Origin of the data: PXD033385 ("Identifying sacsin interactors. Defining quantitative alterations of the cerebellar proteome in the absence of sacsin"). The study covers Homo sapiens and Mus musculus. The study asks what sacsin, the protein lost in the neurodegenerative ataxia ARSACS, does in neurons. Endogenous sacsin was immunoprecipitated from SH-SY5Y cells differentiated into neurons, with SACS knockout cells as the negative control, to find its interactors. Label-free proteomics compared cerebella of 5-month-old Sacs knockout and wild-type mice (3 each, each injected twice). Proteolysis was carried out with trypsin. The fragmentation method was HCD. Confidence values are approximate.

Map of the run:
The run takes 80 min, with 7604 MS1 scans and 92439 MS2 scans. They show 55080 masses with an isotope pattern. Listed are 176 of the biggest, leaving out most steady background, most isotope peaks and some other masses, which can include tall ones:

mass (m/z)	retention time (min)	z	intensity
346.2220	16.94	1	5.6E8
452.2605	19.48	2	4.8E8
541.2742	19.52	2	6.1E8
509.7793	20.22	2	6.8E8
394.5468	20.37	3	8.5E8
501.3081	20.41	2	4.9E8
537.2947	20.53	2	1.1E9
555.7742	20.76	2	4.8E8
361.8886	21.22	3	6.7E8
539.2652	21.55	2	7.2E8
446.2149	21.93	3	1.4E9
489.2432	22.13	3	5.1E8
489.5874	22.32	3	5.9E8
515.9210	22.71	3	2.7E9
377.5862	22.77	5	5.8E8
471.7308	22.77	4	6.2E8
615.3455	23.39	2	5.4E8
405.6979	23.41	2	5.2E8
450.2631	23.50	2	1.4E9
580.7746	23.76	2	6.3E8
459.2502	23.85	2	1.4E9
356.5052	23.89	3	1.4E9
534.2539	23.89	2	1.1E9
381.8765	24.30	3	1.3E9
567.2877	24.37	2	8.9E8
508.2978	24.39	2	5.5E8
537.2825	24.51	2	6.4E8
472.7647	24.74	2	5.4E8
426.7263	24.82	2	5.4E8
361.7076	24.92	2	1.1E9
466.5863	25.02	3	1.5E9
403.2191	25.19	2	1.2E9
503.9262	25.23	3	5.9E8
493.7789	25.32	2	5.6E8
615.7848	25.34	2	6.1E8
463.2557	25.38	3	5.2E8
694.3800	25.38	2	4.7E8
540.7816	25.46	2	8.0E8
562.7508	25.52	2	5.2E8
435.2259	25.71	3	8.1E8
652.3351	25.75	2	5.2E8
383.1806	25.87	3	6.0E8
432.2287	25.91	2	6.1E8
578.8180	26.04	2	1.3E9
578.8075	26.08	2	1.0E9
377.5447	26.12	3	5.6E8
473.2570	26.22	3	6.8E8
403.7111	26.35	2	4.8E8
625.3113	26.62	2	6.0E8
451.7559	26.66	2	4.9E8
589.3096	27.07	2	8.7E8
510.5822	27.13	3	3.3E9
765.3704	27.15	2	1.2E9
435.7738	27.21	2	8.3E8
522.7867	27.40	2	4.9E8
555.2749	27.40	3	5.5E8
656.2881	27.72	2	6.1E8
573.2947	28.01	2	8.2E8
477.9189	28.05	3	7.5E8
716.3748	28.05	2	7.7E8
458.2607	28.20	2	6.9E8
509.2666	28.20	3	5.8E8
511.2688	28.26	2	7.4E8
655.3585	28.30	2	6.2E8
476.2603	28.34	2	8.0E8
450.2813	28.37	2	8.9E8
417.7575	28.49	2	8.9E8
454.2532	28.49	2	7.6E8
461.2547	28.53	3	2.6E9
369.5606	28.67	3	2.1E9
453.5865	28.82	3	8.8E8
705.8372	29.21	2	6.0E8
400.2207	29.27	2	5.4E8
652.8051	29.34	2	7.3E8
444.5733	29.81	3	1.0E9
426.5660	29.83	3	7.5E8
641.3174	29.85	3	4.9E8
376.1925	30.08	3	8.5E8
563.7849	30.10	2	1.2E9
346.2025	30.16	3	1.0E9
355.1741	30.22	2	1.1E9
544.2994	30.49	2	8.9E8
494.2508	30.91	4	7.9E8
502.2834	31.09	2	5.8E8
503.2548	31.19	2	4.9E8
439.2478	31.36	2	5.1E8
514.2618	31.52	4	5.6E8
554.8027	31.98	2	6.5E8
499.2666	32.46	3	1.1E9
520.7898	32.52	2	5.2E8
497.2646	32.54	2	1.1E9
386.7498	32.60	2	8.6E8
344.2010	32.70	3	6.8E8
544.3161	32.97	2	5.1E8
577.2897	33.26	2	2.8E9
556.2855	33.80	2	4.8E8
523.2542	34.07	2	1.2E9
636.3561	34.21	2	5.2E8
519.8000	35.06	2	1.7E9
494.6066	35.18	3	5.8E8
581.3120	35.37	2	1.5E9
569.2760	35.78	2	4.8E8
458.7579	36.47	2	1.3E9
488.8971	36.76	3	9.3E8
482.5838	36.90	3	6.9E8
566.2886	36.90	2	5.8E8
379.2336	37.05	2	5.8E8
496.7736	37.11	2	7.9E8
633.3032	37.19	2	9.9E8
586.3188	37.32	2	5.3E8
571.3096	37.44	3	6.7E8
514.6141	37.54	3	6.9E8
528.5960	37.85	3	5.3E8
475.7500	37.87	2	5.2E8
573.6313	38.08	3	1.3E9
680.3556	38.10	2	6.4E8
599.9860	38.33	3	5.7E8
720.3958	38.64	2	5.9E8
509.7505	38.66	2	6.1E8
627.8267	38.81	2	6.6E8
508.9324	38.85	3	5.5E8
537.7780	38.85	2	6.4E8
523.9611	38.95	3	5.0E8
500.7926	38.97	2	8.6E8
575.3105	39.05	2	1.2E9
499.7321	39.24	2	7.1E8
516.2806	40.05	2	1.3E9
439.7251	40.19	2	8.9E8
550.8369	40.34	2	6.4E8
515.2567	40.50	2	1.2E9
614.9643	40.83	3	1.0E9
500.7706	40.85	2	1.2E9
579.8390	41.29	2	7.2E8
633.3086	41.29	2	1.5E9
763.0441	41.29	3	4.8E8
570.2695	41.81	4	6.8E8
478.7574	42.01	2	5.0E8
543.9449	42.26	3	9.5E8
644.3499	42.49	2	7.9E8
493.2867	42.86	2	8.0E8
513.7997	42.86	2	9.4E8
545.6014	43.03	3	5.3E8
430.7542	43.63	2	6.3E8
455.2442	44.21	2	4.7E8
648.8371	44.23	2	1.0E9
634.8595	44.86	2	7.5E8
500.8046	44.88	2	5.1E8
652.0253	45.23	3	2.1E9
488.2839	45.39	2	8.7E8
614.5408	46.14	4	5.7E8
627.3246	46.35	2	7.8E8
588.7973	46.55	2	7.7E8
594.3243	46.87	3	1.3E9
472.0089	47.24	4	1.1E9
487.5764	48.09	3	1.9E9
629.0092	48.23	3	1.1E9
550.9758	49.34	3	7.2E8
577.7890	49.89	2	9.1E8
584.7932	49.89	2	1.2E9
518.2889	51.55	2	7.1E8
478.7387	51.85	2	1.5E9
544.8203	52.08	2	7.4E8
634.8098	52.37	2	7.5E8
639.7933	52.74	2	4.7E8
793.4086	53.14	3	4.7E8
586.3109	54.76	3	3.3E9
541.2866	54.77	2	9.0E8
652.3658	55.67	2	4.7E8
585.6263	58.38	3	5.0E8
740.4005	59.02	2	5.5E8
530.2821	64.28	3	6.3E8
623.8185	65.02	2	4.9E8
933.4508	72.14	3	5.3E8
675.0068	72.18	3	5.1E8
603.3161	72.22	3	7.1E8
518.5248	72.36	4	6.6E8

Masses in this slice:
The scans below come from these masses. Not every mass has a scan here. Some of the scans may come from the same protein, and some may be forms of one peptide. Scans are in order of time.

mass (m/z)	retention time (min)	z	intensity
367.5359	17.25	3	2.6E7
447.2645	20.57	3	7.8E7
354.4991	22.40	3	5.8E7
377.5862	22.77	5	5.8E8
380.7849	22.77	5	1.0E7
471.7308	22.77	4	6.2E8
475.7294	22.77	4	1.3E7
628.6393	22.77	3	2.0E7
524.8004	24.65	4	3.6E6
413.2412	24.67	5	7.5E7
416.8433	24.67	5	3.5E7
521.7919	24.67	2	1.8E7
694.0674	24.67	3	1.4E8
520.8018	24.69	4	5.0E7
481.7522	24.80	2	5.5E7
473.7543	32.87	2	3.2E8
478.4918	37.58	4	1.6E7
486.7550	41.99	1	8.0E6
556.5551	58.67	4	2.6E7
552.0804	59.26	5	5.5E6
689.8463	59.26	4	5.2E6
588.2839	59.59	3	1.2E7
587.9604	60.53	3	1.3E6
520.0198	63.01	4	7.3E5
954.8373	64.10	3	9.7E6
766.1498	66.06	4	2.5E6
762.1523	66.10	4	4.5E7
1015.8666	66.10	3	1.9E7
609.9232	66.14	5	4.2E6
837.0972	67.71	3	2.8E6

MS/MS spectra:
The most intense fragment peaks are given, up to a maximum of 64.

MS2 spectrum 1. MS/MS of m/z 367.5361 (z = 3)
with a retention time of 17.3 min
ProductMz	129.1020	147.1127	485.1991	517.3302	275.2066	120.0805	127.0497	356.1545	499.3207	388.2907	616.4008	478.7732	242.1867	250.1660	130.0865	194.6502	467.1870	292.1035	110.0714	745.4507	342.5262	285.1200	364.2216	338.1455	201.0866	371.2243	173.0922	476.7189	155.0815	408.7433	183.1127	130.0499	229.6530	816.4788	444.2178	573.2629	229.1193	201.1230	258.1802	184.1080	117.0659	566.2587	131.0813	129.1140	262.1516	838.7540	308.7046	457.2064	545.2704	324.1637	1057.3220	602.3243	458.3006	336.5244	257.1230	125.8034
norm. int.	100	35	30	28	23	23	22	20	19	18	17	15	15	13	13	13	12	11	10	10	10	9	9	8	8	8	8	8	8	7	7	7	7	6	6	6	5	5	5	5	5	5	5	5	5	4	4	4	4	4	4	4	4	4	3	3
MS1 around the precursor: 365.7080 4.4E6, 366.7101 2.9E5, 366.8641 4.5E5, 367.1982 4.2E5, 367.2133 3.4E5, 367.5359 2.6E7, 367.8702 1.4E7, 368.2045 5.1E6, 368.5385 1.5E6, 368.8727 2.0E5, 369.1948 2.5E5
Rank 1: GSGT[Dehydrated]AEVELKK, probability 80%; alternatively GS[Dehydrated]GTAEVELKK, probability 5%
Positional isomers that this scan does not fully resolve.
Protein: Pyruvate kinase PKM (Pkm, P52480)
Interpreted peaks for the leading candidate: 117.0659 a2, 127.0497 b2-H2O, 129.1020 y1-H2O, 130.0865 y1-NH3, 147.1127 y1, 155.0815 T[Dehydrated]A internal, 173.0922 AE-CO internal, 194.6502 y3++, 201.0866 AE internal, 201.1230 EV-CO internal, 229.1193 EV internal, 242.1867 LK internal, 250.1660 y4-H2O++, 257.1230 a4, 258.1802 y2-NH3, 275.2066 y2, 285.1200 b4, 308.7046 y5++, 338.1455 b5-H2O, 356.1545 b5, 364.2216 y6-H2O++, 388.2907 y3, 408.7433 y7++, 457.2064 a6, 467.1870 b6-H2O, 478.7732 y9++, 485.1991 b6, 499.3207 y4-H2O, 517.3302 y4, 566.2587 b7-H2O, 616.4008 y5, 745.4507 y6, 816.4788 y7

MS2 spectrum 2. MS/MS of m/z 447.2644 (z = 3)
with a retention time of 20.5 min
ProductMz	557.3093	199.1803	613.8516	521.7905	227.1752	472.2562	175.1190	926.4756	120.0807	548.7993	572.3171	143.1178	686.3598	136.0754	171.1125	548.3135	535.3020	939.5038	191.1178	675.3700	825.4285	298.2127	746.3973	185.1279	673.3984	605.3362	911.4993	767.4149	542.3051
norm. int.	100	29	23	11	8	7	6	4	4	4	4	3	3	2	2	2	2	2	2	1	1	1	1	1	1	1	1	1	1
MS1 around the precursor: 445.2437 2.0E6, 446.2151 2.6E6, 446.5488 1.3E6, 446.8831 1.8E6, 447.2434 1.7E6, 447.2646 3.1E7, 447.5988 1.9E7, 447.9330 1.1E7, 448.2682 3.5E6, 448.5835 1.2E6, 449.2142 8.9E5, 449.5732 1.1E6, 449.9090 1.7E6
Rank 1: IIAVTRNPQTAR, probability 99%
Protein: Pyruvate kinase PKM (Pkm, P52480)
Interpreted peaks: 143.1178 AV-CO internal, 171.1125 AV internal, 175.1190 y1, 185.1279 IA internal, 199.1803 a2, 227.1752 b2, 298.2127 b3, 472.2562 y8++, 521.7905 y9++, 548.7993 y10-NH3++, 557.3093 y10++, 572.3171 y5, 605.3362 y11-NH3++, 613.8516 y11++, 686.3598 y6, 825.4285 y7-NH3, 926.4756 y8-NH3

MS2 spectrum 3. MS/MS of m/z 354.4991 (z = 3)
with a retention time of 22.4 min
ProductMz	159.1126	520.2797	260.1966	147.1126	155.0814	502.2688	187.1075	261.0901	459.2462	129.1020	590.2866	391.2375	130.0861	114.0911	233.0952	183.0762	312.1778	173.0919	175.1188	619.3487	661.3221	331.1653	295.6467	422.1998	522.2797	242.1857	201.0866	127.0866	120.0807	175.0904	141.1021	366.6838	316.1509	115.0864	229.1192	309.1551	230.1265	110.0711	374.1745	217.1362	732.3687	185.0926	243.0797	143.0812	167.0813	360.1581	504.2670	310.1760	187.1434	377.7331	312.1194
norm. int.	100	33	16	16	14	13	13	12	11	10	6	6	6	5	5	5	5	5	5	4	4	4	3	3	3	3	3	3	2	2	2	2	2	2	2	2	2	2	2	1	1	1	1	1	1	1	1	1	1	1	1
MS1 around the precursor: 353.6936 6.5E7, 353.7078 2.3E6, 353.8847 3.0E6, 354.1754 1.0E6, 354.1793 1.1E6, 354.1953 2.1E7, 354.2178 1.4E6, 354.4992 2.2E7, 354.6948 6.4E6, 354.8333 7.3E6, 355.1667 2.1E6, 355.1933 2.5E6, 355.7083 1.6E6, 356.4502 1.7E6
Rank 1: EAEAAMFHR, probability 99%
Protein: a variant or close relative of Pyruvate kinase PKM (Pkm, P52480)
Interpreted peaks: 110.0711 H immonium, 120.0807 F immonium, 173.0919 a2, 175.1188 y1, 183.0762 b2-H2O, 201.0866 b2, 230.1265 y3++, 295.6467 y4++, 312.1194 b3-H2O, 312.1778 y2, 331.1653 y5++, 366.6838 y6++, 422.1998 y7-H2O++, 459.2462 y3, 590.2866 y4, 661.3221 y5

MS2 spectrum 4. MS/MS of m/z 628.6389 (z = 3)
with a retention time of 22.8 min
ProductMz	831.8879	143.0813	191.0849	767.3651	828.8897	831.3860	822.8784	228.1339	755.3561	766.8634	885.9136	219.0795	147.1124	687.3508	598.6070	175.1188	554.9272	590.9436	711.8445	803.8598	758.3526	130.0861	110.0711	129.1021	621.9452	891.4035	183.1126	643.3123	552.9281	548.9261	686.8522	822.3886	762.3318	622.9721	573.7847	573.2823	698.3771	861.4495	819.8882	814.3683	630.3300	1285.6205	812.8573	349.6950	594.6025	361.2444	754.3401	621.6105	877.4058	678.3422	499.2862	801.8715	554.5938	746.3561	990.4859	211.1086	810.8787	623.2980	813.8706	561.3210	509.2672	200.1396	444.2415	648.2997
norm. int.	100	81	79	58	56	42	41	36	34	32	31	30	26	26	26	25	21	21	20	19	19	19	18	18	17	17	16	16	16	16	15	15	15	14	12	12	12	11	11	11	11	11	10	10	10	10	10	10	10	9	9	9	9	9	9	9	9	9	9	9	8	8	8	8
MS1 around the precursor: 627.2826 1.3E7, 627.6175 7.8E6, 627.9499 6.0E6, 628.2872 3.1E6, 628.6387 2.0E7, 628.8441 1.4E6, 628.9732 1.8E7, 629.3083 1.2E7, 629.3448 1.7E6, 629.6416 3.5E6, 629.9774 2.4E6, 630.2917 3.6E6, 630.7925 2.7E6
Rank 1: LNFSHGTHEYHAETIK, probability 99%
Protein: Pyruvate kinase PKM (Pkm, P52480)
Interpreted peaks: 110.0711 H immonium, 129.1021 y1-H2O, 130.0861 y1-NH3, 147.1124 y1, 200.1396 a2, 211.1086 b2-NH3, 228.1339 b2, 349.6950 y6++, 361.2444 y3, 552.9281 y14+++, 561.3210 y5, 590.9436 y15+++, 643.3123 y11++, 698.3771 y6, 711.8445 y12++, 746.3561 y13-H2O++, 755.3561 y13++, 762.3318 b13++, 803.8598 b14-H2O++, 812.8573 b14++, 819.8882 y14-H2O++, 828.8897 y14++, 861.4495 y7, 885.9136 y15++, 990.4859 y8, 1285.6205 y11

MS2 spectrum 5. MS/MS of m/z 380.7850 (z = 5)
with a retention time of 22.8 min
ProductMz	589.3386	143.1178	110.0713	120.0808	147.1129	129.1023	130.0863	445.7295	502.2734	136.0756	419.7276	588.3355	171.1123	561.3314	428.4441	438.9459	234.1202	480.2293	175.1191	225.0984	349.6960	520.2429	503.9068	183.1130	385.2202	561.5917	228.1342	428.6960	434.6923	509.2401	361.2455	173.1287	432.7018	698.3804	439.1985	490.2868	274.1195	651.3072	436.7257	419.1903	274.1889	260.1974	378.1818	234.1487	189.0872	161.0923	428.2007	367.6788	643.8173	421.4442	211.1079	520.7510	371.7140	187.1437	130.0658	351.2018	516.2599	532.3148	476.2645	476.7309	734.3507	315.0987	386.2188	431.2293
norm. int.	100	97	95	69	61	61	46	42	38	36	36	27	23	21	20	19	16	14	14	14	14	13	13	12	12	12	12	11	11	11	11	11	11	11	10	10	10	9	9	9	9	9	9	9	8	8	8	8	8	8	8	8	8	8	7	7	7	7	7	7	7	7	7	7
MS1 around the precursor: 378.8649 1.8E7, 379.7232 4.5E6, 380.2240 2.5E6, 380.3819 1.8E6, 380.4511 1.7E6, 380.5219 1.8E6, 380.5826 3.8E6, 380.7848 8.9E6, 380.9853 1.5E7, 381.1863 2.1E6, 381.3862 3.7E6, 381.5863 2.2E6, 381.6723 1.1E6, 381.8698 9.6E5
Relative to scan 4, the neutral mass is about 15.99 Da heavier. The peaks in common include that scan's b2, y1, y3, y5, y6 and y6++. Shifted by that mass, divided by the ion's charge: scan 4's y11++ to 651.3072.
Rank 1: LNFSHGTH[Oxidation]EYHAETIK, probability 55%; alternatively LNFSH[Oxidation]GTHEYHAETIK, probability 15%
Positional isomers that this scan does not fully resolve.
Protein: Pyruvate kinase PKM (Pkm, P52480), if the peptide is right
Interpreted peaks for the leading candidate: 110.0713 H immonium, 120.0808 F immonium, 129.1023 y1-H2O, 130.0863 y1-NH3, 136.0756 Y immonium, 147.1129 y1, 211.1079 b2-NH3, 228.1342 b2, 260.1974 y2, 349.6960 y6++, 361.2455 y3, 431.2293 y7++, 480.2293 y12+++, 490.2868 y4, 509.2401 y13+++, 561.3314 y5, 651.3072 y11++, 698.3804 y6

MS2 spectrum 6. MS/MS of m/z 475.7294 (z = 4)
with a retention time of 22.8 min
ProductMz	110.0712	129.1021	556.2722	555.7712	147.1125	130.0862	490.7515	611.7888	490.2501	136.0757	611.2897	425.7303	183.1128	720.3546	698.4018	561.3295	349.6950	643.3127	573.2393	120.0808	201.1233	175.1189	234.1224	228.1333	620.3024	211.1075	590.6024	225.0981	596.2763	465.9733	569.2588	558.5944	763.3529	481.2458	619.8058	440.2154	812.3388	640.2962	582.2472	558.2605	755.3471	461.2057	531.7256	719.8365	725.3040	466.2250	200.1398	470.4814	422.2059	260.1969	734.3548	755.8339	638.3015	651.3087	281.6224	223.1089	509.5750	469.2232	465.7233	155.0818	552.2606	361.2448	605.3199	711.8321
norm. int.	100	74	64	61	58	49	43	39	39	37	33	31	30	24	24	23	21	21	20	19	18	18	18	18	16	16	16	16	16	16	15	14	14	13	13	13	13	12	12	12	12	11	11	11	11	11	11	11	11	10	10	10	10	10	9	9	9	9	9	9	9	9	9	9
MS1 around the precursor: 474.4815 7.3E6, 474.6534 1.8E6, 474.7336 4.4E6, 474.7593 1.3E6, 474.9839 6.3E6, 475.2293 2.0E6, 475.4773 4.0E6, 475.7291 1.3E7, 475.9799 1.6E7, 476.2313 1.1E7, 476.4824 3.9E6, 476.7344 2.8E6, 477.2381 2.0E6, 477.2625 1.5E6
Against scan 4, this peptide measures about 15.99 Da heavier. Shared peaks include that scan's b2, y1, y3, y5, y6++ and y11++. Shifted by that mass, divided by the ion's charge: that scan's y12++ to 719.8365, y13++ to 763.3529, y14+++ to 558.2605, y15+++ to 596.2763.
Rank 1: LNFSH[Oxidation]GTHEYHAETIK, probability 60%; alternatively LNFSHGTH[Oxidation]EYHAETIK, probability 10%
Positional isomers that this scan does not fully resolve.
Protein: Pyruvate kinase PKM (Pkm, P52480), if the peptide is right
Interpreted peaks for the leading candidate: 110.0712 H immonium, 120.0808 F immonium, 129.1021 y1-H2O, 130.0862 y1-NH3, 136.0757 Y immonium, 147.1125 y1, 200.1398 a2, 211.1075 b2-NH3, 228.1333 b2, 260.1969 y2, 349.6950 y6++, 361.2448 y3, 558.2605 y14+++, 558.5944 y14+++ M+1, 561.3295 y5, 596.2763 y15+++, 643.3127 y11++, 719.8365 y12++, 755.3471 b7-H2O, 763.3529 y13++, 812.3388 b14-NH3++

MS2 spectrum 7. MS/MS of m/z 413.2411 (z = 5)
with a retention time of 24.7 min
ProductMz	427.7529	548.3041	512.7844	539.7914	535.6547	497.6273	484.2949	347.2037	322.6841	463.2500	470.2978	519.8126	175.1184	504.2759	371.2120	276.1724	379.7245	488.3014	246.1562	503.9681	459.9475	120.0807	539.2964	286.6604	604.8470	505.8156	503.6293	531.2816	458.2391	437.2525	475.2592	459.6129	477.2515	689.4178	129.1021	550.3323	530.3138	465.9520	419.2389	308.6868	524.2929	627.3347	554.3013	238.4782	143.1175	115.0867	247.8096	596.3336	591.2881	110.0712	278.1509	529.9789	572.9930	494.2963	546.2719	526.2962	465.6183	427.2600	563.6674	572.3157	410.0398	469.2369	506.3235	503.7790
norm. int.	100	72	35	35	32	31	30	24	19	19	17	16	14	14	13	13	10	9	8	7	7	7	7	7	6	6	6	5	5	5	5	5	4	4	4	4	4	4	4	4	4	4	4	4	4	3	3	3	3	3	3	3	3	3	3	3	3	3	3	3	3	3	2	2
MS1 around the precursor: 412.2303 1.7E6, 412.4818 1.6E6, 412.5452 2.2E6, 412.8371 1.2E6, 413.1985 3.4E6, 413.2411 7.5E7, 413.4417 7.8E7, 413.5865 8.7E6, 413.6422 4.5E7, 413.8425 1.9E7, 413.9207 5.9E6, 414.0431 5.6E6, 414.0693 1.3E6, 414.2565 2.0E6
Rank 1: YRPRAPIIAVT[Dehydrated]RNPQTAR, probability 85%
Protein: Pyruvate kinase PKM (Pkm, P52480)
Interpreted peaks: 175.1184 y1, 246.1562 y2, 247.8096 b6+++, 278.1509 y5-NH3++, 286.6604 y5++, 322.6841 b5++, 347.2037 y3, 371.2120 b6++, 419.2389 b7-NH3++, 427.7529 b7++, 458.2391 y4-NH3, 459.6129 b12+++, 459.9475 b12+++ M+1, 463.2500 y8++, 475.2592 y4, 484.2949 b8++, 497.6273 b13+++, 503.7790 y9-H2O++, 504.2759 y9-NH3++, 512.7844 y9++, 519.8126 b9++, 529.9789 b14+++, 530.3138 b14+++ M+1, 539.2964 y10-H2O++, 539.7914 y10-NH3++, 548.3041 y10++, 554.3013 y5-H2O, 572.3157 y5, 596.3336 y11-NH3++, 604.8470 y11++, 627.3347 b5-NH3

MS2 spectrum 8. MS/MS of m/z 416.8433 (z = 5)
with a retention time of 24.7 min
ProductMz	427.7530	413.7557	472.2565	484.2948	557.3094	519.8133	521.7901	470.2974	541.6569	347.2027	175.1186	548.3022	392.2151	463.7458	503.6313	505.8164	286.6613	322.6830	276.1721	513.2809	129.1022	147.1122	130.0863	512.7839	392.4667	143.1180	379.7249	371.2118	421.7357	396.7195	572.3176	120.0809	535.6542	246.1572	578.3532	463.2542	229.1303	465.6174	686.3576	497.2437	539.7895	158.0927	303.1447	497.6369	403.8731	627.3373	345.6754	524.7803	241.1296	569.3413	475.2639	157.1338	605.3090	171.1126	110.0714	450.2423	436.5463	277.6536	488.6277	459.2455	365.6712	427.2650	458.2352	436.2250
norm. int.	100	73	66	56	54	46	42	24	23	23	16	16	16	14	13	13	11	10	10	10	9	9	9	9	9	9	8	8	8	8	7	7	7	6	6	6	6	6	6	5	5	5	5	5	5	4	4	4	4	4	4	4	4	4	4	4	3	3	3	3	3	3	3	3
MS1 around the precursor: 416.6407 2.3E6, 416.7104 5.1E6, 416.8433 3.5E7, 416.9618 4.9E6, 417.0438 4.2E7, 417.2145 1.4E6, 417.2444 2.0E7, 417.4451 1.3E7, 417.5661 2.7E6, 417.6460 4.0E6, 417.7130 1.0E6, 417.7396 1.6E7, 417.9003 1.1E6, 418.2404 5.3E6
Compared with scan 7, this peptide measures about 18.01 Da heavier. Shared peaks include scan 7's b8++, b9++, y1, y2, y3, y4, y5 and y5++. Moved by the same mass, divided by the ion's charge: scan 7's b12+++ to 465.6174, b13+++ to 503.6313, y8++ to 472.2565, y9++ to 521.7901, y10++ to 557.3094.
Rank 1: YRPRAPIIAVTRNPQTAR, probability 99%
Protein: Pyruvate kinase PKM (Pkm, P52480)
Interpreted peaks: 143.1180 AV-CO internal, 158.0927 y1-NH3, 171.1126 AV internal, 175.1186 y1, 229.1303 y2-NH3, 246.1572 y2, 277.6536 y5-H2O++, 286.6613 y5++, 303.1447 b2-NH3, 322.6830 b5++, 347.2027 y3, 371.2118 b6++, 421.7357 y7++, 427.7530 b7++, 458.2352 y4-NH3, 463.2542 y8-H2O++, 463.7458 y8-NH3++, 465.6174 b12+++, 472.2565 y8++, 475.2639 y4, 484.2948 b8++, 503.6313 b13+++, 512.7839 y9-H2O++, 513.2809 y9-NH3++, 519.8133 b9++, 521.7901 y9++, 548.3022 y10-H2O++, 557.3094 y10++, 572.3176 y5, 627.3373 b5-NH3, 686.3576 y6

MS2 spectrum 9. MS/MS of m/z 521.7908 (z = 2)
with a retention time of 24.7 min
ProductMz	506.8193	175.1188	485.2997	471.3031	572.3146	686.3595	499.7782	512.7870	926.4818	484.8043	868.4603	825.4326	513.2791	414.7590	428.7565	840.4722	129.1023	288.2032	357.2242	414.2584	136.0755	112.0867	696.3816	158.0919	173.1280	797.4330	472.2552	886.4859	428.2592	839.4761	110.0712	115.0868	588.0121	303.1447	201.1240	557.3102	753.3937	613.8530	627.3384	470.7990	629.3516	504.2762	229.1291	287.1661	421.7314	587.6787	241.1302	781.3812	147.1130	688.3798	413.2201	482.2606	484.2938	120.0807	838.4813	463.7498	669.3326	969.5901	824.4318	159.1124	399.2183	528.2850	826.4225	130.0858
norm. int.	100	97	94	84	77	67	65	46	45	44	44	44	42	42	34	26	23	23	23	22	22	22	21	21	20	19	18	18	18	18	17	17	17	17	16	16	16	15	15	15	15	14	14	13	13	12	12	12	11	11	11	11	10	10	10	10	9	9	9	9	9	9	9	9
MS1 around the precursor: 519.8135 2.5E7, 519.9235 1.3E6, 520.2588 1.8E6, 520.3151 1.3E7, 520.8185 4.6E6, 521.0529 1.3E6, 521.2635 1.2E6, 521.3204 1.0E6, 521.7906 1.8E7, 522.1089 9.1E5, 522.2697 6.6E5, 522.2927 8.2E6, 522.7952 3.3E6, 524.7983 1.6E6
Compared with scan 2, the neutral mass is about 297.20 Da lighter. Shared peaks include scan 2's y1, y5, y6 and y8++.
Rank 1: VTRNPQTAR, probability 99%
Protein: Pyruvate kinase PKM (Pkm, P52480)
Interpreted peaks: 112.0867 R-NH3 immonium, 158.0919 y1-NH3, 173.1280 a2, 175.1188 y1, 201.1240 b2, 229.1291 y2-NH3, 357.2242 b3, 399.2183 b7++, 413.2201 y7-NH3++, 421.7314 y7++, 463.7498 y8-NH3++, 472.2552 y8++, 512.7870 precursor-H2O++, 513.2791 precursor-NH3++, 572.3146 y5, 669.3326 y6-NH3, 686.3595 y6, 696.3816 b6, 797.4330 b7, 825.4326 y7-NH3, 840.4722 a8, 868.4603 b8, 926.4818 y8-NH3

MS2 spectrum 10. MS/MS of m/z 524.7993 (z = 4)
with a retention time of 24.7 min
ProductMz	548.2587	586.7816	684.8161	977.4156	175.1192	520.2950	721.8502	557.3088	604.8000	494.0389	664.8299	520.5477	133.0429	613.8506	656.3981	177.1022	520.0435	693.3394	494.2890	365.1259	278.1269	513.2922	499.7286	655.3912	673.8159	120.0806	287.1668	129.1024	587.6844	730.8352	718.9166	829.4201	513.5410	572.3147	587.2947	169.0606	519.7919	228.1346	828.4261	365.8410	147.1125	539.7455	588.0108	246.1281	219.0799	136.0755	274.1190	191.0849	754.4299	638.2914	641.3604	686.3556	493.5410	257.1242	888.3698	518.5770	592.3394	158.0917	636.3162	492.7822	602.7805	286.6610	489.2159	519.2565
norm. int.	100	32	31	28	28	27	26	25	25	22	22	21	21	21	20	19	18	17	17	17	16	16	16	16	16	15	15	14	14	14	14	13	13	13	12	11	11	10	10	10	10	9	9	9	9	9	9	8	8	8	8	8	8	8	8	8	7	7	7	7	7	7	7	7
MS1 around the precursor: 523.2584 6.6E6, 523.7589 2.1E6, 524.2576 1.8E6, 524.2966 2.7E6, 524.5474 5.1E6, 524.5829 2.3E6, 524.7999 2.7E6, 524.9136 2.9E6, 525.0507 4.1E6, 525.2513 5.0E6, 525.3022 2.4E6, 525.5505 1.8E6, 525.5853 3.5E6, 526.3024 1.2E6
Rank 1: YRP[Oxidation]RAPIIAVTRNPQTAR, probability 30%; alternatively YRPRAP[Oxidation]IIAVTRNPQTAR, probability 5%
Positional isomers that this scan does not fully resolve.
Protein: Pyruvate kinase PKM (Pkm, P52480), if the peptide is right
Interpreted peaks for the leading candidate: 136.0755 Y immonium, 158.0917 y1-NH3, 175.1192 y1, 286.6610 y5++, 520.2950 precursor-H2O++++, 520.5477 precursor-NH3++++, 557.3088 y10++, 572.3147 y5, 613.8506 y11++, 641.3604 b17+++, 686.3556 y6, 718.9166 y13++, 754.4299 y14++

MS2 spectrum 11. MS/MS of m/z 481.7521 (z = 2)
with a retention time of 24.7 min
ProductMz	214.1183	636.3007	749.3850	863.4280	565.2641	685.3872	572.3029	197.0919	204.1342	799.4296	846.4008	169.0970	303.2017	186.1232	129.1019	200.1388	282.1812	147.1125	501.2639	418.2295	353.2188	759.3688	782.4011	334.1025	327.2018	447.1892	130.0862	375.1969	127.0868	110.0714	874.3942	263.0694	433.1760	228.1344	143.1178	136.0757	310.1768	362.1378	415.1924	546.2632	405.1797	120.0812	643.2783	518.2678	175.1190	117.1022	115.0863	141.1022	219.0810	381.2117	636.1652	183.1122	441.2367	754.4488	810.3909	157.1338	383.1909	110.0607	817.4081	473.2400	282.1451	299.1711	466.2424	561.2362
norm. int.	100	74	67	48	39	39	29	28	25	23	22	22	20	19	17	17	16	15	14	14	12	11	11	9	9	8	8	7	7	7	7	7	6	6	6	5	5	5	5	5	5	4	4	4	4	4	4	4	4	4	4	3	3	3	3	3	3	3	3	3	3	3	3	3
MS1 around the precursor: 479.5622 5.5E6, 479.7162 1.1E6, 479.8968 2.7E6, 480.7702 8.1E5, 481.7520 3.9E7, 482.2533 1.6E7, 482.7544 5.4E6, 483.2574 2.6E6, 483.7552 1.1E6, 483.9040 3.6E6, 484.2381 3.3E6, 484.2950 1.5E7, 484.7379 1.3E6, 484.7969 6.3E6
Rank 1: VNLAM[Oxidation]DVGK, probability 99%
Protein: Pyruvate kinase PKM (Pkm, P52480)
Interpreted peaks: 129.1019 y1-H2O, 130.0862 y1-NH3, 147.1125 y1, 186.1232 a2, 197.0919 b2-NH3, 200.1388 NL-CO internal, 204.1342 y2, 214.1183 b2, 219.0810 AM[Oxidation] internal, 228.1344 NL internal, 263.0694 M[Oxidation]D internal, 299.1711 NLA internal, 303.2017 y3, 310.1768 b3-NH3, 327.2018 b3, 362.1378 M[Oxidation]DV internal, 375.1969 y7++, 381.2117 b4-NH3, 418.2295 y4, 433.1760 AM[Oxidation]DV internal, 447.1892 LAM[Oxidation]D internal, 473.2400 precursor-NH3++, 501.2639 y5-CH4SO, 565.2641 y5, 572.3029 y6-CH4SO, 636.3007 y6, 643.2783 b6-NH3, 685.3872 y7-CH4SO, 749.3850 y7, 759.3688 b7, 799.4296 y8-CH4SO, 846.4008 y8-NH3, 863.4280 y8

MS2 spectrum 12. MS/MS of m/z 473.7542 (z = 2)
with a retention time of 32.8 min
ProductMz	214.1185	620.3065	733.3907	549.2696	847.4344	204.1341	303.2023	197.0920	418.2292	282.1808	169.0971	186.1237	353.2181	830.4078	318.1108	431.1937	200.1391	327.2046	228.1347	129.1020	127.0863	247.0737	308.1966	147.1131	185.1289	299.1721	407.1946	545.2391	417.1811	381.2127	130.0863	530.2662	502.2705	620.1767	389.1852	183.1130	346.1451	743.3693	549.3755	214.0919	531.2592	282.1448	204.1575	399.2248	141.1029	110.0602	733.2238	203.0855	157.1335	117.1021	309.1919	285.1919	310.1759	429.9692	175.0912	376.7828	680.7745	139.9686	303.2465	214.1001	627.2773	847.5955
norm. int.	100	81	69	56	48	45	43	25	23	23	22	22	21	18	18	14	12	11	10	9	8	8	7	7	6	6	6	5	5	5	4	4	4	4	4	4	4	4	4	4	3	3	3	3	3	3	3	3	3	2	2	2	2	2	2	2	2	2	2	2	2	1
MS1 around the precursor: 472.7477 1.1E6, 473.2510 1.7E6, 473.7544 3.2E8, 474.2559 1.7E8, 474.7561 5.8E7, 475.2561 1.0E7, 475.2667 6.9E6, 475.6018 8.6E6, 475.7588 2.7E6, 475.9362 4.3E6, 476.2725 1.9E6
Relative to scan 11, this peptide measures about 16.00 Da lighter. Shared peaks include scan 11's b2, b3, y1, y2, y3 and y4. Moved by the same mass: scan 11's b7 to 743.3693, y5 to 549.2696, y6 to 620.3065, y7 to 733.3907, y8 to 847.4344.
Rank 1: VNLAMDVGK, probability 99%
Protein: Pyruvate kinase PKM (Pkm, P52480)
Interpreted peaks: 129.1020 y1-H2O, 130.0863 y1-NH3, 147.1131 y1, 157.1335 LA-CO internal, 175.0912 AM-CO internal, 185.1289 LA internal, 186.1237 a2, 197.0920 b2-NH3, 200.1391 NL-CO internal, 203.0855 AM internal, 204.1341 y2, 214.1185 b2, 228.1347 NL internal, 247.0737 MD internal, 285.1919 y3-H2O, 299.1721 NLA internal, 303.2023 y3, 309.1919 b3-H2O, 310.1759 b3-NH3, 318.1108 AMD internal, 327.2046 b3, 346.1451 MDV internal, 381.2127 b4-NH3, 417.1811 AMDV internal, 418.2292 y4, 431.1937 LAMD internal, 531.2592 y5-H2O, 549.2696 y5, 620.3065 y6, 627.2773 b6-NH3, 733.3907 y7, 743.3693 b7, 830.4078 y8-NH3, 847.4344 y8

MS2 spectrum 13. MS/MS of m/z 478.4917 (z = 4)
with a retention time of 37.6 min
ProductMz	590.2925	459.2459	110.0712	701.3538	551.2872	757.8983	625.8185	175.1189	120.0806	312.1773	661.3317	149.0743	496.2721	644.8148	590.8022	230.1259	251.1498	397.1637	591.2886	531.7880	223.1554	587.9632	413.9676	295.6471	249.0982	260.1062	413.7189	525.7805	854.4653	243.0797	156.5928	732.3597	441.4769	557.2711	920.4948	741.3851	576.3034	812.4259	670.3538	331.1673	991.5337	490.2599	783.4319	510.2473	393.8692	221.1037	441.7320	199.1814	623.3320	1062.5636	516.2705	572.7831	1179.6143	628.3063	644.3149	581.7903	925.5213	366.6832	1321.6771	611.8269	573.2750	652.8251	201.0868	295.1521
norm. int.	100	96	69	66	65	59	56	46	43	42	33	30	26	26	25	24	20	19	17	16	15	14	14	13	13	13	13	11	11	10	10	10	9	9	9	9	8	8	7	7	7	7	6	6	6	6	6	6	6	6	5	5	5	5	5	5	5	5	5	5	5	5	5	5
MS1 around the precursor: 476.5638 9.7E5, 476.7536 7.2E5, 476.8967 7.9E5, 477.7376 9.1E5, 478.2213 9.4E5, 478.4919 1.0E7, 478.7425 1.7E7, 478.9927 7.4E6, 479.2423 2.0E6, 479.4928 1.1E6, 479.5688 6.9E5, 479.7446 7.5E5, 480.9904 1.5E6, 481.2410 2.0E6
Compared with scan 3, the neutral mass is about 849.46 Da heavier. Shared peaks include scan 3's y1, y2, y3, y3++, y4, y4++, y5++ and y6++.
Rank 1: MQHLIAREAEAAMFHR, probability 99%
Protein: a variant or close relative of Pyruvate kinase PKM (Pkm, P52480)
Interpreted peaks: 110.0712 H immonium, 120.0806 F immonium, 156.5928 y2++, 175.1189 y1, 201.0868 EA internal, 223.1554 HL-CO internal, 230.1259 y3++, 243.0797 b2-NH3, 251.1498 HL internal, 260.1062 b2, 295.1521 y2-NH3, 295.6471 y4++, 312.1773 y2, 331.1673 y5++, 366.6832 y6++, 393.8692 b10+++, 397.1637 b3, 413.7189 y14++++, 413.9676 y14++++ M+1, 459.2459 y3, 490.2599 b8++, 510.2473 b4, 525.7805 b9++, 551.2872 y14+++, 581.7903 b10-NH3++, 590.2925 y4, 623.3320 b5, 625.8185 b11++, 644.8148 y11++, 652.8251 b12-NH3++, 701.3538 y12++, 732.3597 y6, 757.8983 y13++, 1321.6771 b12

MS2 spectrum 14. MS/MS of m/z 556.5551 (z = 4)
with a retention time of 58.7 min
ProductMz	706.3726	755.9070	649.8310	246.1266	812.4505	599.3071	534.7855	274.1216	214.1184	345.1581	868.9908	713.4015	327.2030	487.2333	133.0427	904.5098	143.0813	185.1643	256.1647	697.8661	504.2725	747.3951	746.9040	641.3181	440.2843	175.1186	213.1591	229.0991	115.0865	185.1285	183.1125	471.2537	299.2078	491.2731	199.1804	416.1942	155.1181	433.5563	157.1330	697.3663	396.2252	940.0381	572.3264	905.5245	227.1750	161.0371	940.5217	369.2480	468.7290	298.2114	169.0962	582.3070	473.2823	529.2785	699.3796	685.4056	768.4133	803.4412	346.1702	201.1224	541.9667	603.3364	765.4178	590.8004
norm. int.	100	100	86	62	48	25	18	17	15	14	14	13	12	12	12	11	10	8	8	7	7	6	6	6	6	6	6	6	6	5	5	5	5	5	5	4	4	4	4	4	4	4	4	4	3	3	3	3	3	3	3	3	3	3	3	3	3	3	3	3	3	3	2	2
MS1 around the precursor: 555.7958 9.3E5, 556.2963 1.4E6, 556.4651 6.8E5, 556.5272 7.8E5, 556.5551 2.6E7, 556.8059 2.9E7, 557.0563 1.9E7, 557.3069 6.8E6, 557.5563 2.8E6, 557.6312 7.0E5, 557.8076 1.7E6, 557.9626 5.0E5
Rank 1: C[Carbamidomethyl]LAAALIVLTESGRSAHQVAR, probability 99%
Protein: a variant or close relative of Pyruvate kinase PKM (Pkm, P52480)
Interpreted peaks: 115.0865 AA-CO internal, 133.0427 a1, 143.0813 AA internal, 157.1330 LA-CO internal, 175.1186 y1, 185.1285 LA internal, 185.1643 IV-CO internal, 199.1804 LI-CO internal, 213.1591 IV internal, 214.1184 AAA internal, 227.1750 LI internal, 246.1266 a2, 256.1647 LAA internal, 274.1216 b2, 298.2114 ALI internal, 327.2030 LAAA internal, 345.1581 b3, 369.2480 AALI internal, 416.1942 b4, 433.5563 y12+++, 471.2537 y13+++, 473.2823 y4, 487.2333 b5, 491.2731 y9++, 504.2725 y14+++, 534.7855 y10++, 541.9667 y15+++, 582.3070 b6-H2O, 599.3071 y11++, 603.3364 y17+++, 641.3181 y12-NH3++, 649.8310 y12++, 685.4056 a7, 697.3663 y13-H2O++, 697.8661 y13-NH3++, 706.3726 y13++, 713.4015 b7, 746.9040 y14-H2O++, 747.3951 y14-NH3++, 755.9070 y14++, 768.4133 y7, 803.4412 y15-H2O++, 812.4505 y15++, 868.9908 y16++, 904.5098 y17++

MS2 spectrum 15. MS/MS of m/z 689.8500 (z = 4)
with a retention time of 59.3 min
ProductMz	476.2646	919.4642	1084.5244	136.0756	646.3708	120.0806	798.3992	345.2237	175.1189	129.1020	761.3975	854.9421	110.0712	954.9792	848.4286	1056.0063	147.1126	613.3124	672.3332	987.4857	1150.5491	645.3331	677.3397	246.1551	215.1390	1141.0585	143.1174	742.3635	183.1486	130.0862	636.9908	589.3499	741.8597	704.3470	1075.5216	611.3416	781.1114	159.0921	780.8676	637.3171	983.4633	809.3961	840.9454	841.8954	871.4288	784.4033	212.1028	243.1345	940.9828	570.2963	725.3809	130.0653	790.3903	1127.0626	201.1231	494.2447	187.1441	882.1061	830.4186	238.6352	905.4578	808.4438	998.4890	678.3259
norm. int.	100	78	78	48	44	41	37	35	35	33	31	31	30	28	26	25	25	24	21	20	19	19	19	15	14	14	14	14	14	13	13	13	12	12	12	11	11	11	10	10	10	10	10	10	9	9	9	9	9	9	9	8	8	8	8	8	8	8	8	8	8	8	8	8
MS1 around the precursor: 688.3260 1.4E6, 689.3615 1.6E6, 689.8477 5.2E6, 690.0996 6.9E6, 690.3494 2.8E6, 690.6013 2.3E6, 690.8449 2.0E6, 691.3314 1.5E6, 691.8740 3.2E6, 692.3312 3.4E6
Rank 1: IENHEGVRRFDEILEASDGIMVAR, probability 99%
Protein: Pyruvate kinase PKM (Pkm, P52480)
Interpreted peaks: 110.0712 H immonium, 120.0806 F immonium, 175.1189 y1, 215.1390 a2, 238.6352 y4++, 243.1345 b2, 246.1551 y2, 345.2237 y3, 476.2646 y4, 570.2963 b14+++, 589.3499 y5, 613.3124 b15+++, 636.9908 b16+++, 646.3708 y6, 677.3397 b11++, 704.3470 b18+++, 741.8597 b12++, 742.3635 b12++ M+1, 761.3975 y7, 798.3992 b13++, 830.4186 y8-H2O, 848.4286 y8, 854.9421 b14++, 919.4642 y9, 954.9792 b16++, 998.4890 b17++, 1056.0063 b18++, 1075.5216 b19-H2O++, 1084.5244 b19++, 1141.0585 b20++

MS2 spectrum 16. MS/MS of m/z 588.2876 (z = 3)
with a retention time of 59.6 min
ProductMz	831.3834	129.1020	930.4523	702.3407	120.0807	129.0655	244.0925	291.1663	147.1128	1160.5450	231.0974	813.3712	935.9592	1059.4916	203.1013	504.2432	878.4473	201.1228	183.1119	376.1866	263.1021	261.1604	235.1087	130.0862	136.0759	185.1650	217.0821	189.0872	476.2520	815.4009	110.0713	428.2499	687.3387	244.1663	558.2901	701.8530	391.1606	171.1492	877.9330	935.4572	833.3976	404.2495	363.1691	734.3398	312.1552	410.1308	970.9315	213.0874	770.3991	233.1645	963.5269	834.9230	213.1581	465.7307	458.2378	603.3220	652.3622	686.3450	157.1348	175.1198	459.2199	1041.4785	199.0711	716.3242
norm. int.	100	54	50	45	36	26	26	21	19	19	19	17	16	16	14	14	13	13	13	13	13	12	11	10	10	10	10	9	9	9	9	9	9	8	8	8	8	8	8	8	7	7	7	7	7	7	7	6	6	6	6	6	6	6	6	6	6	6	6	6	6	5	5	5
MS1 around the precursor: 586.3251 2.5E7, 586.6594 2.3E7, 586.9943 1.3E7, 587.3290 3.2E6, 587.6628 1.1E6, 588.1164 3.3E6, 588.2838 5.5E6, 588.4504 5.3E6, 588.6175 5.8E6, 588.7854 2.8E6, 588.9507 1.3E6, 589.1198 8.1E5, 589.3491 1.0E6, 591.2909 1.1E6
Rank 1: GADFLVTEVEN[Ammonia-loss]GGSLGSK, probability 70%
Protein: Pyruvate kinase PKM (Pkm, P52480), if the peptide is right
Interpreted peaks: 120.0807 F immonium, 129.0655 b2, 129.1020 y1-H2O, 130.0862 y1-NH3, 147.1128 y1, 183.1119 VT-H2O internal, 185.1650 LV-CO internal, 201.1228 VT internal, 203.1013 TE-CO internal, 213.0874 TE-H2O internal, 213.1581 LV internal, 231.0974 TE internal, 233.1645 FL-CO internal, 235.1087 DF-CO internal, 244.0925 b3, 261.1604 FL internal, 263.1021 DF internal, 291.1663 y3, 376.1866 DFL internal, 391.1606 b4, 404.2495 y4, 465.7307 y10++, 476.2520 a5, 504.2432 b5, 686.3450 b7-H2O, 702.3407 y8, 813.3712 y9-H2O, 831.3834 y9, 833.3976 b8, 930.4523 y10, 1041.4785 y11-H2O, 1059.4916 y11, 1160.5450 y12

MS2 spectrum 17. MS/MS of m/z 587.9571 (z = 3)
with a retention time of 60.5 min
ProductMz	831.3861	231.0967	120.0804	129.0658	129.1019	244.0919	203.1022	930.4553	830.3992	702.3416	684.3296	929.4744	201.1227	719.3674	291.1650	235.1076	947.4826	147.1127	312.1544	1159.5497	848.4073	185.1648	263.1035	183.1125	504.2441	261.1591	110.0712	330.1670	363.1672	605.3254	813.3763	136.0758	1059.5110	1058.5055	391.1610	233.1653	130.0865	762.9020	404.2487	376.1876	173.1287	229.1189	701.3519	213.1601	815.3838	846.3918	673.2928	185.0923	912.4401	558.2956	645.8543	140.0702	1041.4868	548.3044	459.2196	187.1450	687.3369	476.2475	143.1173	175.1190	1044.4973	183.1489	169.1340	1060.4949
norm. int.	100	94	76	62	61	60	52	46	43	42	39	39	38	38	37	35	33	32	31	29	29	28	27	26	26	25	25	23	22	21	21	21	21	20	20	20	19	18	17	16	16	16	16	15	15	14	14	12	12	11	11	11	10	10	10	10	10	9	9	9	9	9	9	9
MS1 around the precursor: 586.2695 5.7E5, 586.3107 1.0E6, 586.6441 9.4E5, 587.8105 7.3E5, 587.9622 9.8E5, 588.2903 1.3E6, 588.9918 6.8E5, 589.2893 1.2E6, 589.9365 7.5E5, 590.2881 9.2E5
Rank 1: GADFLVTE[Dehydrated]VENGGSLGSK, probability 40%; alternatively GADFLVT[Dehydrated]EVENGGSLGSK, probability 30%; alternatively GADFLVTEVE[Dehydrated]NGGSLGSK, probability 15%
Positional isomers that this scan does not fully resolve.
Protein: Pyruvate kinase PKM (Pkm, P52480)
Interpreted peaks for the leading candidate: 120.0804 F immonium, 129.0658 b2, 129.1019 y1-H2O, 130.0865 y1-NH3, 147.1127 y1, 173.1287 VT-CO internal, 183.1125 VT-H2O internal, 185.1648 LV-CO internal, 201.1227 VT internal, 213.1601 LV internal, 229.1189 VE internal, 233.1653 FL-CO internal, 235.1076 DF-CO internal, 244.0919 b3, 261.1591 FL internal, 263.1035 DF internal, 291.1650 y3, 312.1544 VTE[Dehydrated] internal, 363.1672 a4, 376.1876 DFL internal, 391.1610 b4, 404.2487 y4, 476.2475 a5, 504.2441 b5, 548.3044 y6, 605.3254 y7, 701.3519 y8-H2O, 702.3416 y8-NH3, 719.3674 y8, 815.3838 b8, 830.3992 y9-H2O, 831.3861 y9-NH3, 848.4073 y9, 929.4744 y10-H2O, 930.4553 y10-NH3, 947.4826 y10, 1041.4868 y11-NH3, 1058.5055 y11, 1059.5110 y11 M+1, 1159.5497 y12

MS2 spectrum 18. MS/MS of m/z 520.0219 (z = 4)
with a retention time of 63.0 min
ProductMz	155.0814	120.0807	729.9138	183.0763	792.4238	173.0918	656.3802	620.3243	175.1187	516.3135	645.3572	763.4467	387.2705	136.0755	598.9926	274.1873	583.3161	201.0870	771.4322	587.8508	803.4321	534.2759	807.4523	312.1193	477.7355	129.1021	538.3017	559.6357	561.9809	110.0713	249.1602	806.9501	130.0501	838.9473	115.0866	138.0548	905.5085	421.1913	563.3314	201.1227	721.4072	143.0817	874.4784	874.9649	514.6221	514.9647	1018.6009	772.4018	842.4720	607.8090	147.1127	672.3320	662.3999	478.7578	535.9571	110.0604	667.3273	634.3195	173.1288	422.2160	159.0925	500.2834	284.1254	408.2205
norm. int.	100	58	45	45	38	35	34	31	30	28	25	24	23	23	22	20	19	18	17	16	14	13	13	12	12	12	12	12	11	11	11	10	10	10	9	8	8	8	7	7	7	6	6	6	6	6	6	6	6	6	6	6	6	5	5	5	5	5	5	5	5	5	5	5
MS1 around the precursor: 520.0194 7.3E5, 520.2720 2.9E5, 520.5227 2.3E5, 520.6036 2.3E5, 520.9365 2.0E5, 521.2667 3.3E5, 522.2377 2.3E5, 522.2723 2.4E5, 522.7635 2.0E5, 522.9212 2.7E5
Relative to scan 3, this peptide measures about 1015.58 Da heavier. The peaks in common include scan 3's b2 and y1. Moved by the same mass, divided by the ion's charge: scan 3's y4++ to 803.4321 (y12++ here), y5++ to 838.9473 (y13++ here).
Rank 1: EAEAAM[Oxidation]FHRLLFEELVR, probability 90%
Protein: a variant or close relative of Pyruvate kinase PKM (Pkm, P52480)
Interpreted peaks: 110.0713 H immonium, 115.0866 AA-CO internal, 120.0807 F immonium, 143.0817 AA internal, 173.0918 a2, 175.1187 y1, 183.0763 b2-H2O, 201.0870 b2, 274.1873 y2, 312.1193 b3-H2O, 387.2705 y3, 516.3135 y4, 535.9571 y12+++, 559.6357 y13+++, 583.3161 y14+++, 587.8508 y9++, 634.3195 b11-H2O++, 645.3572 y5, 656.3802 y10++, 721.4072 y11-NH3++, 729.9138 y11++, 771.4322 y12-CH4SO++, 792.4238 y6, 803.4321 y12++, 806.9501 y13-CH4SO++, 807.4523 y13-CH4SO++ M+1, 838.9473 y13++, 905.5085 y7, 1018.6009 y8

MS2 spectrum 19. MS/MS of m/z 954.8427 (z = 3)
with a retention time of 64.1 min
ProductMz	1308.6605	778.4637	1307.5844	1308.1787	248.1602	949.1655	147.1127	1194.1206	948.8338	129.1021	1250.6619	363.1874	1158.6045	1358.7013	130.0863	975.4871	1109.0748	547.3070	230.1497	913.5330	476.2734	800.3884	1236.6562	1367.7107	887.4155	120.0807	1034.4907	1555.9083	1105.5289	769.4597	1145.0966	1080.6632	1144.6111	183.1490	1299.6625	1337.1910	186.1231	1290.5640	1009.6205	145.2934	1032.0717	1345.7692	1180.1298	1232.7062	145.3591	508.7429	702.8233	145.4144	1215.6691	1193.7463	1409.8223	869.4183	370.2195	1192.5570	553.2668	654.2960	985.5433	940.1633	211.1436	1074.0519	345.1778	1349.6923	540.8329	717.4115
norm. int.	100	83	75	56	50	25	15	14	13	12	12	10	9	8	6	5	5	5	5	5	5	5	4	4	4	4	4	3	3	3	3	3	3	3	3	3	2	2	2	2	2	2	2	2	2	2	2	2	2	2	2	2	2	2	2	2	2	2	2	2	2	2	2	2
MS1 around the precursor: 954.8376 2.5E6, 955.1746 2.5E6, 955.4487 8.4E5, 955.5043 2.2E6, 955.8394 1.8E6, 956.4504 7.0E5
Rank 1: NVREATESFASDPILYRPVAVALDTK, probability 90%
Protein: Pyruvate kinase PKM (Pkm, P52480)
Interpreted peaks: 120.0807 F immonium, 129.1021 y1-H2O, 130.0863 y1-NH3, 147.1127 y1, 183.1490 PI-CO internal, 186.1231 a2, 211.1436 PI internal, 230.1497 y2-H2O, 248.1602 y2, 345.1778 y3-H2O, 363.1874 y3, 370.2195 b3, 476.2734 y4, 508.7429 b9-H2O++, 547.3070 y5, 553.2668 b10++, 654.2960 b12++, 702.8233 b13++, 717.4115 y7, 769.4597 y14-H2O++, 778.4637 y14++, 800.3884 b7, 869.4183 b8-H2O, 887.4155 b8, 913.5330 y9, 948.8338 precursor-H2O+++, 949.1655 precursor-NH3+++, 975.4871 b17++, 1034.4907 b9, 1105.5289 b10, 1109.0748 b20++, 1158.6045 b21++, 1192.5570 b11, 1194.1206 b22++, 1215.6691 y11-NH3, 1232.7062 y11, 1250.6619 b23++, 1290.5640 b12-NH3, 1299.6625 b24-NH3++, 1307.5844 b12, 1308.1787 b24++, 1349.6923 b25-H2O++, 1358.7013 b25++, 1555.9083 y14

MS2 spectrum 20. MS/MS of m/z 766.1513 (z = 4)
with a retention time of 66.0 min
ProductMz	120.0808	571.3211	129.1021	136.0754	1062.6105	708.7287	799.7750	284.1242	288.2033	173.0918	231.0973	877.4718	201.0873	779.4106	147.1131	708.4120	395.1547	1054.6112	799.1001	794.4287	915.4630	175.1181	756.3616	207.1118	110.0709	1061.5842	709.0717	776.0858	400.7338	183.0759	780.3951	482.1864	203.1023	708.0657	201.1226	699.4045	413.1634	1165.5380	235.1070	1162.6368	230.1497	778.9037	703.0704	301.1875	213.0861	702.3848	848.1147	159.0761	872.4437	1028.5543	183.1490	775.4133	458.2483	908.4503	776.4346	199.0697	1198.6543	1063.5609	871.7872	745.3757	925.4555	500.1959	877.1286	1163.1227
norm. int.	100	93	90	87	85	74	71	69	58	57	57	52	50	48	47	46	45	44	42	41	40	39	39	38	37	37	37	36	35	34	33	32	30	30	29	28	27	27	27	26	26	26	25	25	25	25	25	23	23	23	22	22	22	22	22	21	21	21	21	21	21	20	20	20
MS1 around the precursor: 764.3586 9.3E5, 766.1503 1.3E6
Rank 1: EATESFASDPILYRP[Oxidation]VAVALDTKGPEIR, probability 15%; alternatively EATESFASDP[Oxidation]ILYRPVAVALDTKGPEIR, probability 15%
Positional isomers that this scan does not fully resolve.
Protein: Pyruvate kinase PKM (Pkm, P52480), if the peptide is right
Interpreted peaks for the leading candidate: 120.0808 F immonium, 136.0754 Y immonium, 173.0918 a2, 175.1181 y1, 183.0759 b2-H2O, 201.0873 b2, 284.1242 b3-H2O, 288.2033 y2, 400.7338 y7++, 413.1634 b4-H2O, 458.2483 y8++, 500.1959 b5-H2O, 571.3211 y5, 699.4045 y6, 776.0858 y21+++, 799.7750 y22+++, 925.4555 b26+++, 1028.5543 y9, 1062.6105 y19++

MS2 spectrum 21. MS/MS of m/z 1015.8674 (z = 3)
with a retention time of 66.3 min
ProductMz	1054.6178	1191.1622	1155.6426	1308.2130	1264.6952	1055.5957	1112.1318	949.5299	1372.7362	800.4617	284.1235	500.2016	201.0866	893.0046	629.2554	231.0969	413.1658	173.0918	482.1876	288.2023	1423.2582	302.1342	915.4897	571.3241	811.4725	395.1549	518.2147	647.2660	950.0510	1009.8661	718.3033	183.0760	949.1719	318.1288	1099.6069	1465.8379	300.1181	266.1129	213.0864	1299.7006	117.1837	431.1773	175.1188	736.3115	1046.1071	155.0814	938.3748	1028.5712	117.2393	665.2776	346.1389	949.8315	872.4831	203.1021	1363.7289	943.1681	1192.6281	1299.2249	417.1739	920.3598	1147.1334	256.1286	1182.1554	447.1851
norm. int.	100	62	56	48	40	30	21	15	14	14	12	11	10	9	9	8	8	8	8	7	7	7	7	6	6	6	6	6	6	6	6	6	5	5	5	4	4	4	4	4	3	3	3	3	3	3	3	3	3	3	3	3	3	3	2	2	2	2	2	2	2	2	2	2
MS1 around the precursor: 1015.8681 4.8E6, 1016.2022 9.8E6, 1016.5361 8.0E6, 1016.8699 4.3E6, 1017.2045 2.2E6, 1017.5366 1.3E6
Rank 1: EATESFASDPILYRPVAVALDTKGPEIR, probability 99%
Protein: Pyruvate kinase PKM (Pkm, P52480)
Interpreted peaks: 155.0814 GP internal, 173.0918 a2, 175.1188 y1, 183.0760 b2-H2O, 201.0866 b2, 203.1021 TE-CO internal, 213.0864 DP internal, 231.0969 TE internal, 284.1235 b3-H2O, 288.2023 y2, 300.1181 SDP internal, 302.1342 b3, 318.1288 TES internal, 413.1658 b4-H2O, 431.1773 b4, 500.2016 b5-H2O, 518.2147 b5, 571.3241 y5, 647.2660 b6-H2O, 665.2776 b6, 718.3033 b7-H2O, 736.3115 b7, 800.4617 y7, 811.4725 y15++, 893.0046 y16++, 915.4897 y8, 920.3598 b9-H2O, 938.3748 b9, 949.1719 y26+++, 1009.8661 precursor-H2O+++, 1028.5712 y9, 1046.1071 y19-NH3++, 1054.6178 y19++, 1099.6069 y10, 1112.1318 y20++, 1147.1334 y21-NH3++, 1155.6426 y21++, 1182.1554 y22-H2O++, 1191.1622 y22++, 1264.6952 y23++, 1299.7006 y24-NH3++, 1308.2130 y24++, 1363.7289 y25-H2O++, 1372.7362 y25++, 1423.2582 y26++, 1465.8379 y14

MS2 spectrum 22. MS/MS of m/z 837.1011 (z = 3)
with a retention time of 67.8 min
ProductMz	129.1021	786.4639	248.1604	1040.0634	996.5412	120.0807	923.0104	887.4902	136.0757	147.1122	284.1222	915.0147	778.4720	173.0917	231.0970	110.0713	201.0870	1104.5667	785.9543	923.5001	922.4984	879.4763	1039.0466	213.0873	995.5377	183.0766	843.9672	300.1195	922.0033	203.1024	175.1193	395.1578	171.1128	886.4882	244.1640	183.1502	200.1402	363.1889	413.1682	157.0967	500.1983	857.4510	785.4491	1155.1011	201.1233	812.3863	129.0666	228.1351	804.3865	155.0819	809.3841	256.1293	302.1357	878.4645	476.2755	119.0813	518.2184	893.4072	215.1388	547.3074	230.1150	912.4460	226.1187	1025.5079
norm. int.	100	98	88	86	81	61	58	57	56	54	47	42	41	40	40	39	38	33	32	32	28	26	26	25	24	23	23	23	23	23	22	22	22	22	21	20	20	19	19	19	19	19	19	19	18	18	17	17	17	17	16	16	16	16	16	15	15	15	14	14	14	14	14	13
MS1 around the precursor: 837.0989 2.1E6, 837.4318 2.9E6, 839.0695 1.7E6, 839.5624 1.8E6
Rank 1: EATESFASDPILYRP[Oxidation]VAVALDTK, probability 35%; alternatively EATESFASDP[Oxidation]ILYRPVAVALDTK, probability 35%
Positional isomers that this scan does not fully resolve.
Protein: Pyruvate kinase PKM (Pkm, P52480), if the peptide is right
Interpreted peaks for the leading candidate: 120.0807 F immonium, 129.1021 y1-H2O, 136.0757 Y immonium, 147.1122 y1, 171.1128 VA internal, 173.0917 a2, 183.0766 b2-H2O, 201.0870 b2, 203.1024 TE-CO internal, 213.0873 DP internal, 231.0970 TE internal, 248.1604 y2, 284.1222 b3-H2O, 300.1195 SDP internal, 302.1357 b3, 363.1889 y3, 413.1682 b4-H2O, 476.2755 y4, 500.1983 b5-H2O, 518.2184 b5, 547.3074 y5, 786.4639 y14++, 843.9672 y15++, 887.4902 y16++, 923.0104 y17++, 996.5412 y18++, 1040.0634 y19++, 1104.5667 y20++, 1155.1011 y21++

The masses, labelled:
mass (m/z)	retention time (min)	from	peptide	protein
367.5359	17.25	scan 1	GSGT[Dehydrated]AEVELKK (site uncertain)	Pkm
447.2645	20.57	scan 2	IIAVTRNPQTAR	Pkm
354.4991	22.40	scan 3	EAEAAMFHR	a variant or close relative of Pkm
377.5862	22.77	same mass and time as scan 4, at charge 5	LNFSHGTHEYHAETIK	Pkm
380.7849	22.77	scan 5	LNFSHGTH[Oxidation]EYHAETIK (uncertain)	Pkm, if the peptide is right
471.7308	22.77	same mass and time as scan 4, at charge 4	LNFSHGTHEYHAETIK	Pkm
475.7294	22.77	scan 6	LNFSH[Oxidation]GTHEYHAETIK (uncertain)	Pkm, if the peptide is right
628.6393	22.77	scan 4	LNFSHGTHEYHAETIK	Pkm
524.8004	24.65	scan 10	YRP[Oxidation]RAPIIAVTRNPQTAR (only a guess)	Pkm, if the peptide is right
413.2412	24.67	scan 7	YRPRAPIIAVT[Dehydrated]RNPQTAR	Pkm
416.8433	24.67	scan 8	YRPRAPIIAVTRNPQTAR	Pkm
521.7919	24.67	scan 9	VTRNPQTAR	Pkm
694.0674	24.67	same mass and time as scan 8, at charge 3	YRPRAPIIAVTRNPQTAR	Pkm
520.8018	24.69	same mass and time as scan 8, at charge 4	YRPRAPIIAVTRNPQTAR	Pkm
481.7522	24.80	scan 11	VNLAM[Oxidation]DVGK	Pkm
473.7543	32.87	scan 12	VNLAMDVGK	Pkm
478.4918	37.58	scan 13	MQHLIAREAEAAMFHR	a variant or close relative of Pkm
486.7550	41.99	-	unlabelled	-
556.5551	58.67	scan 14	C[Carbamidomethyl]LAAALIVLTESGRSAHQVAR	a variant or close relative of Pkm
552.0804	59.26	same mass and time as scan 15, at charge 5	IENHEGVRRFDEILEASDGIMVAR	Pkm
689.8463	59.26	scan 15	IENHEGVRRFDEILEASDGIMVAR	Pkm
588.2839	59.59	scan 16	GADFLVTEVEN[Ammonia-loss]GGSLGSK (uncertain)	Pkm, if the peptide is right
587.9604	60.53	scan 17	GADFLVTE[Dehydrated]VENGGSLGSK (site uncertain)	Pkm
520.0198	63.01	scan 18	EAEAAM[Oxidation]FHRLLFEELVR	a variant or close relative of Pkm
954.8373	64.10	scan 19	NVREATESFASDPILYRPVAVALDTK	Pkm
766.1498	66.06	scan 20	EATESFASDPILYRP[Oxidation]VAVALDTKGPEIR (only a guess)	Pkm, if the peptide is right
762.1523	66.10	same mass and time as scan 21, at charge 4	EATESFASDPILYRPVAVALDTKGPEIR	Pkm
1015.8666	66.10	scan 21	EATESFASDPILYRPVAVALDTKGPEIR	Pkm
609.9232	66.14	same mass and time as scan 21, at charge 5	EATESFASDPILYRPVAVALDTKGPEIR	Pkm
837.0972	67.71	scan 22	EATESFASDPILYRP[Oxidation]VAVALDTK (only a guess)	Pkm, if the peptide is right

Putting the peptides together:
- Scans 1, 2, 3, 4, 7, 8, 9, 11, 12, 13, 14, 15, 17, 18, 19 and 21: 14 peptides of Pyruvate kinase PKM (Pkm, P52480) or of its close relatives. Scans 5, 6, 10, 16, 20 and 22 may belong here too.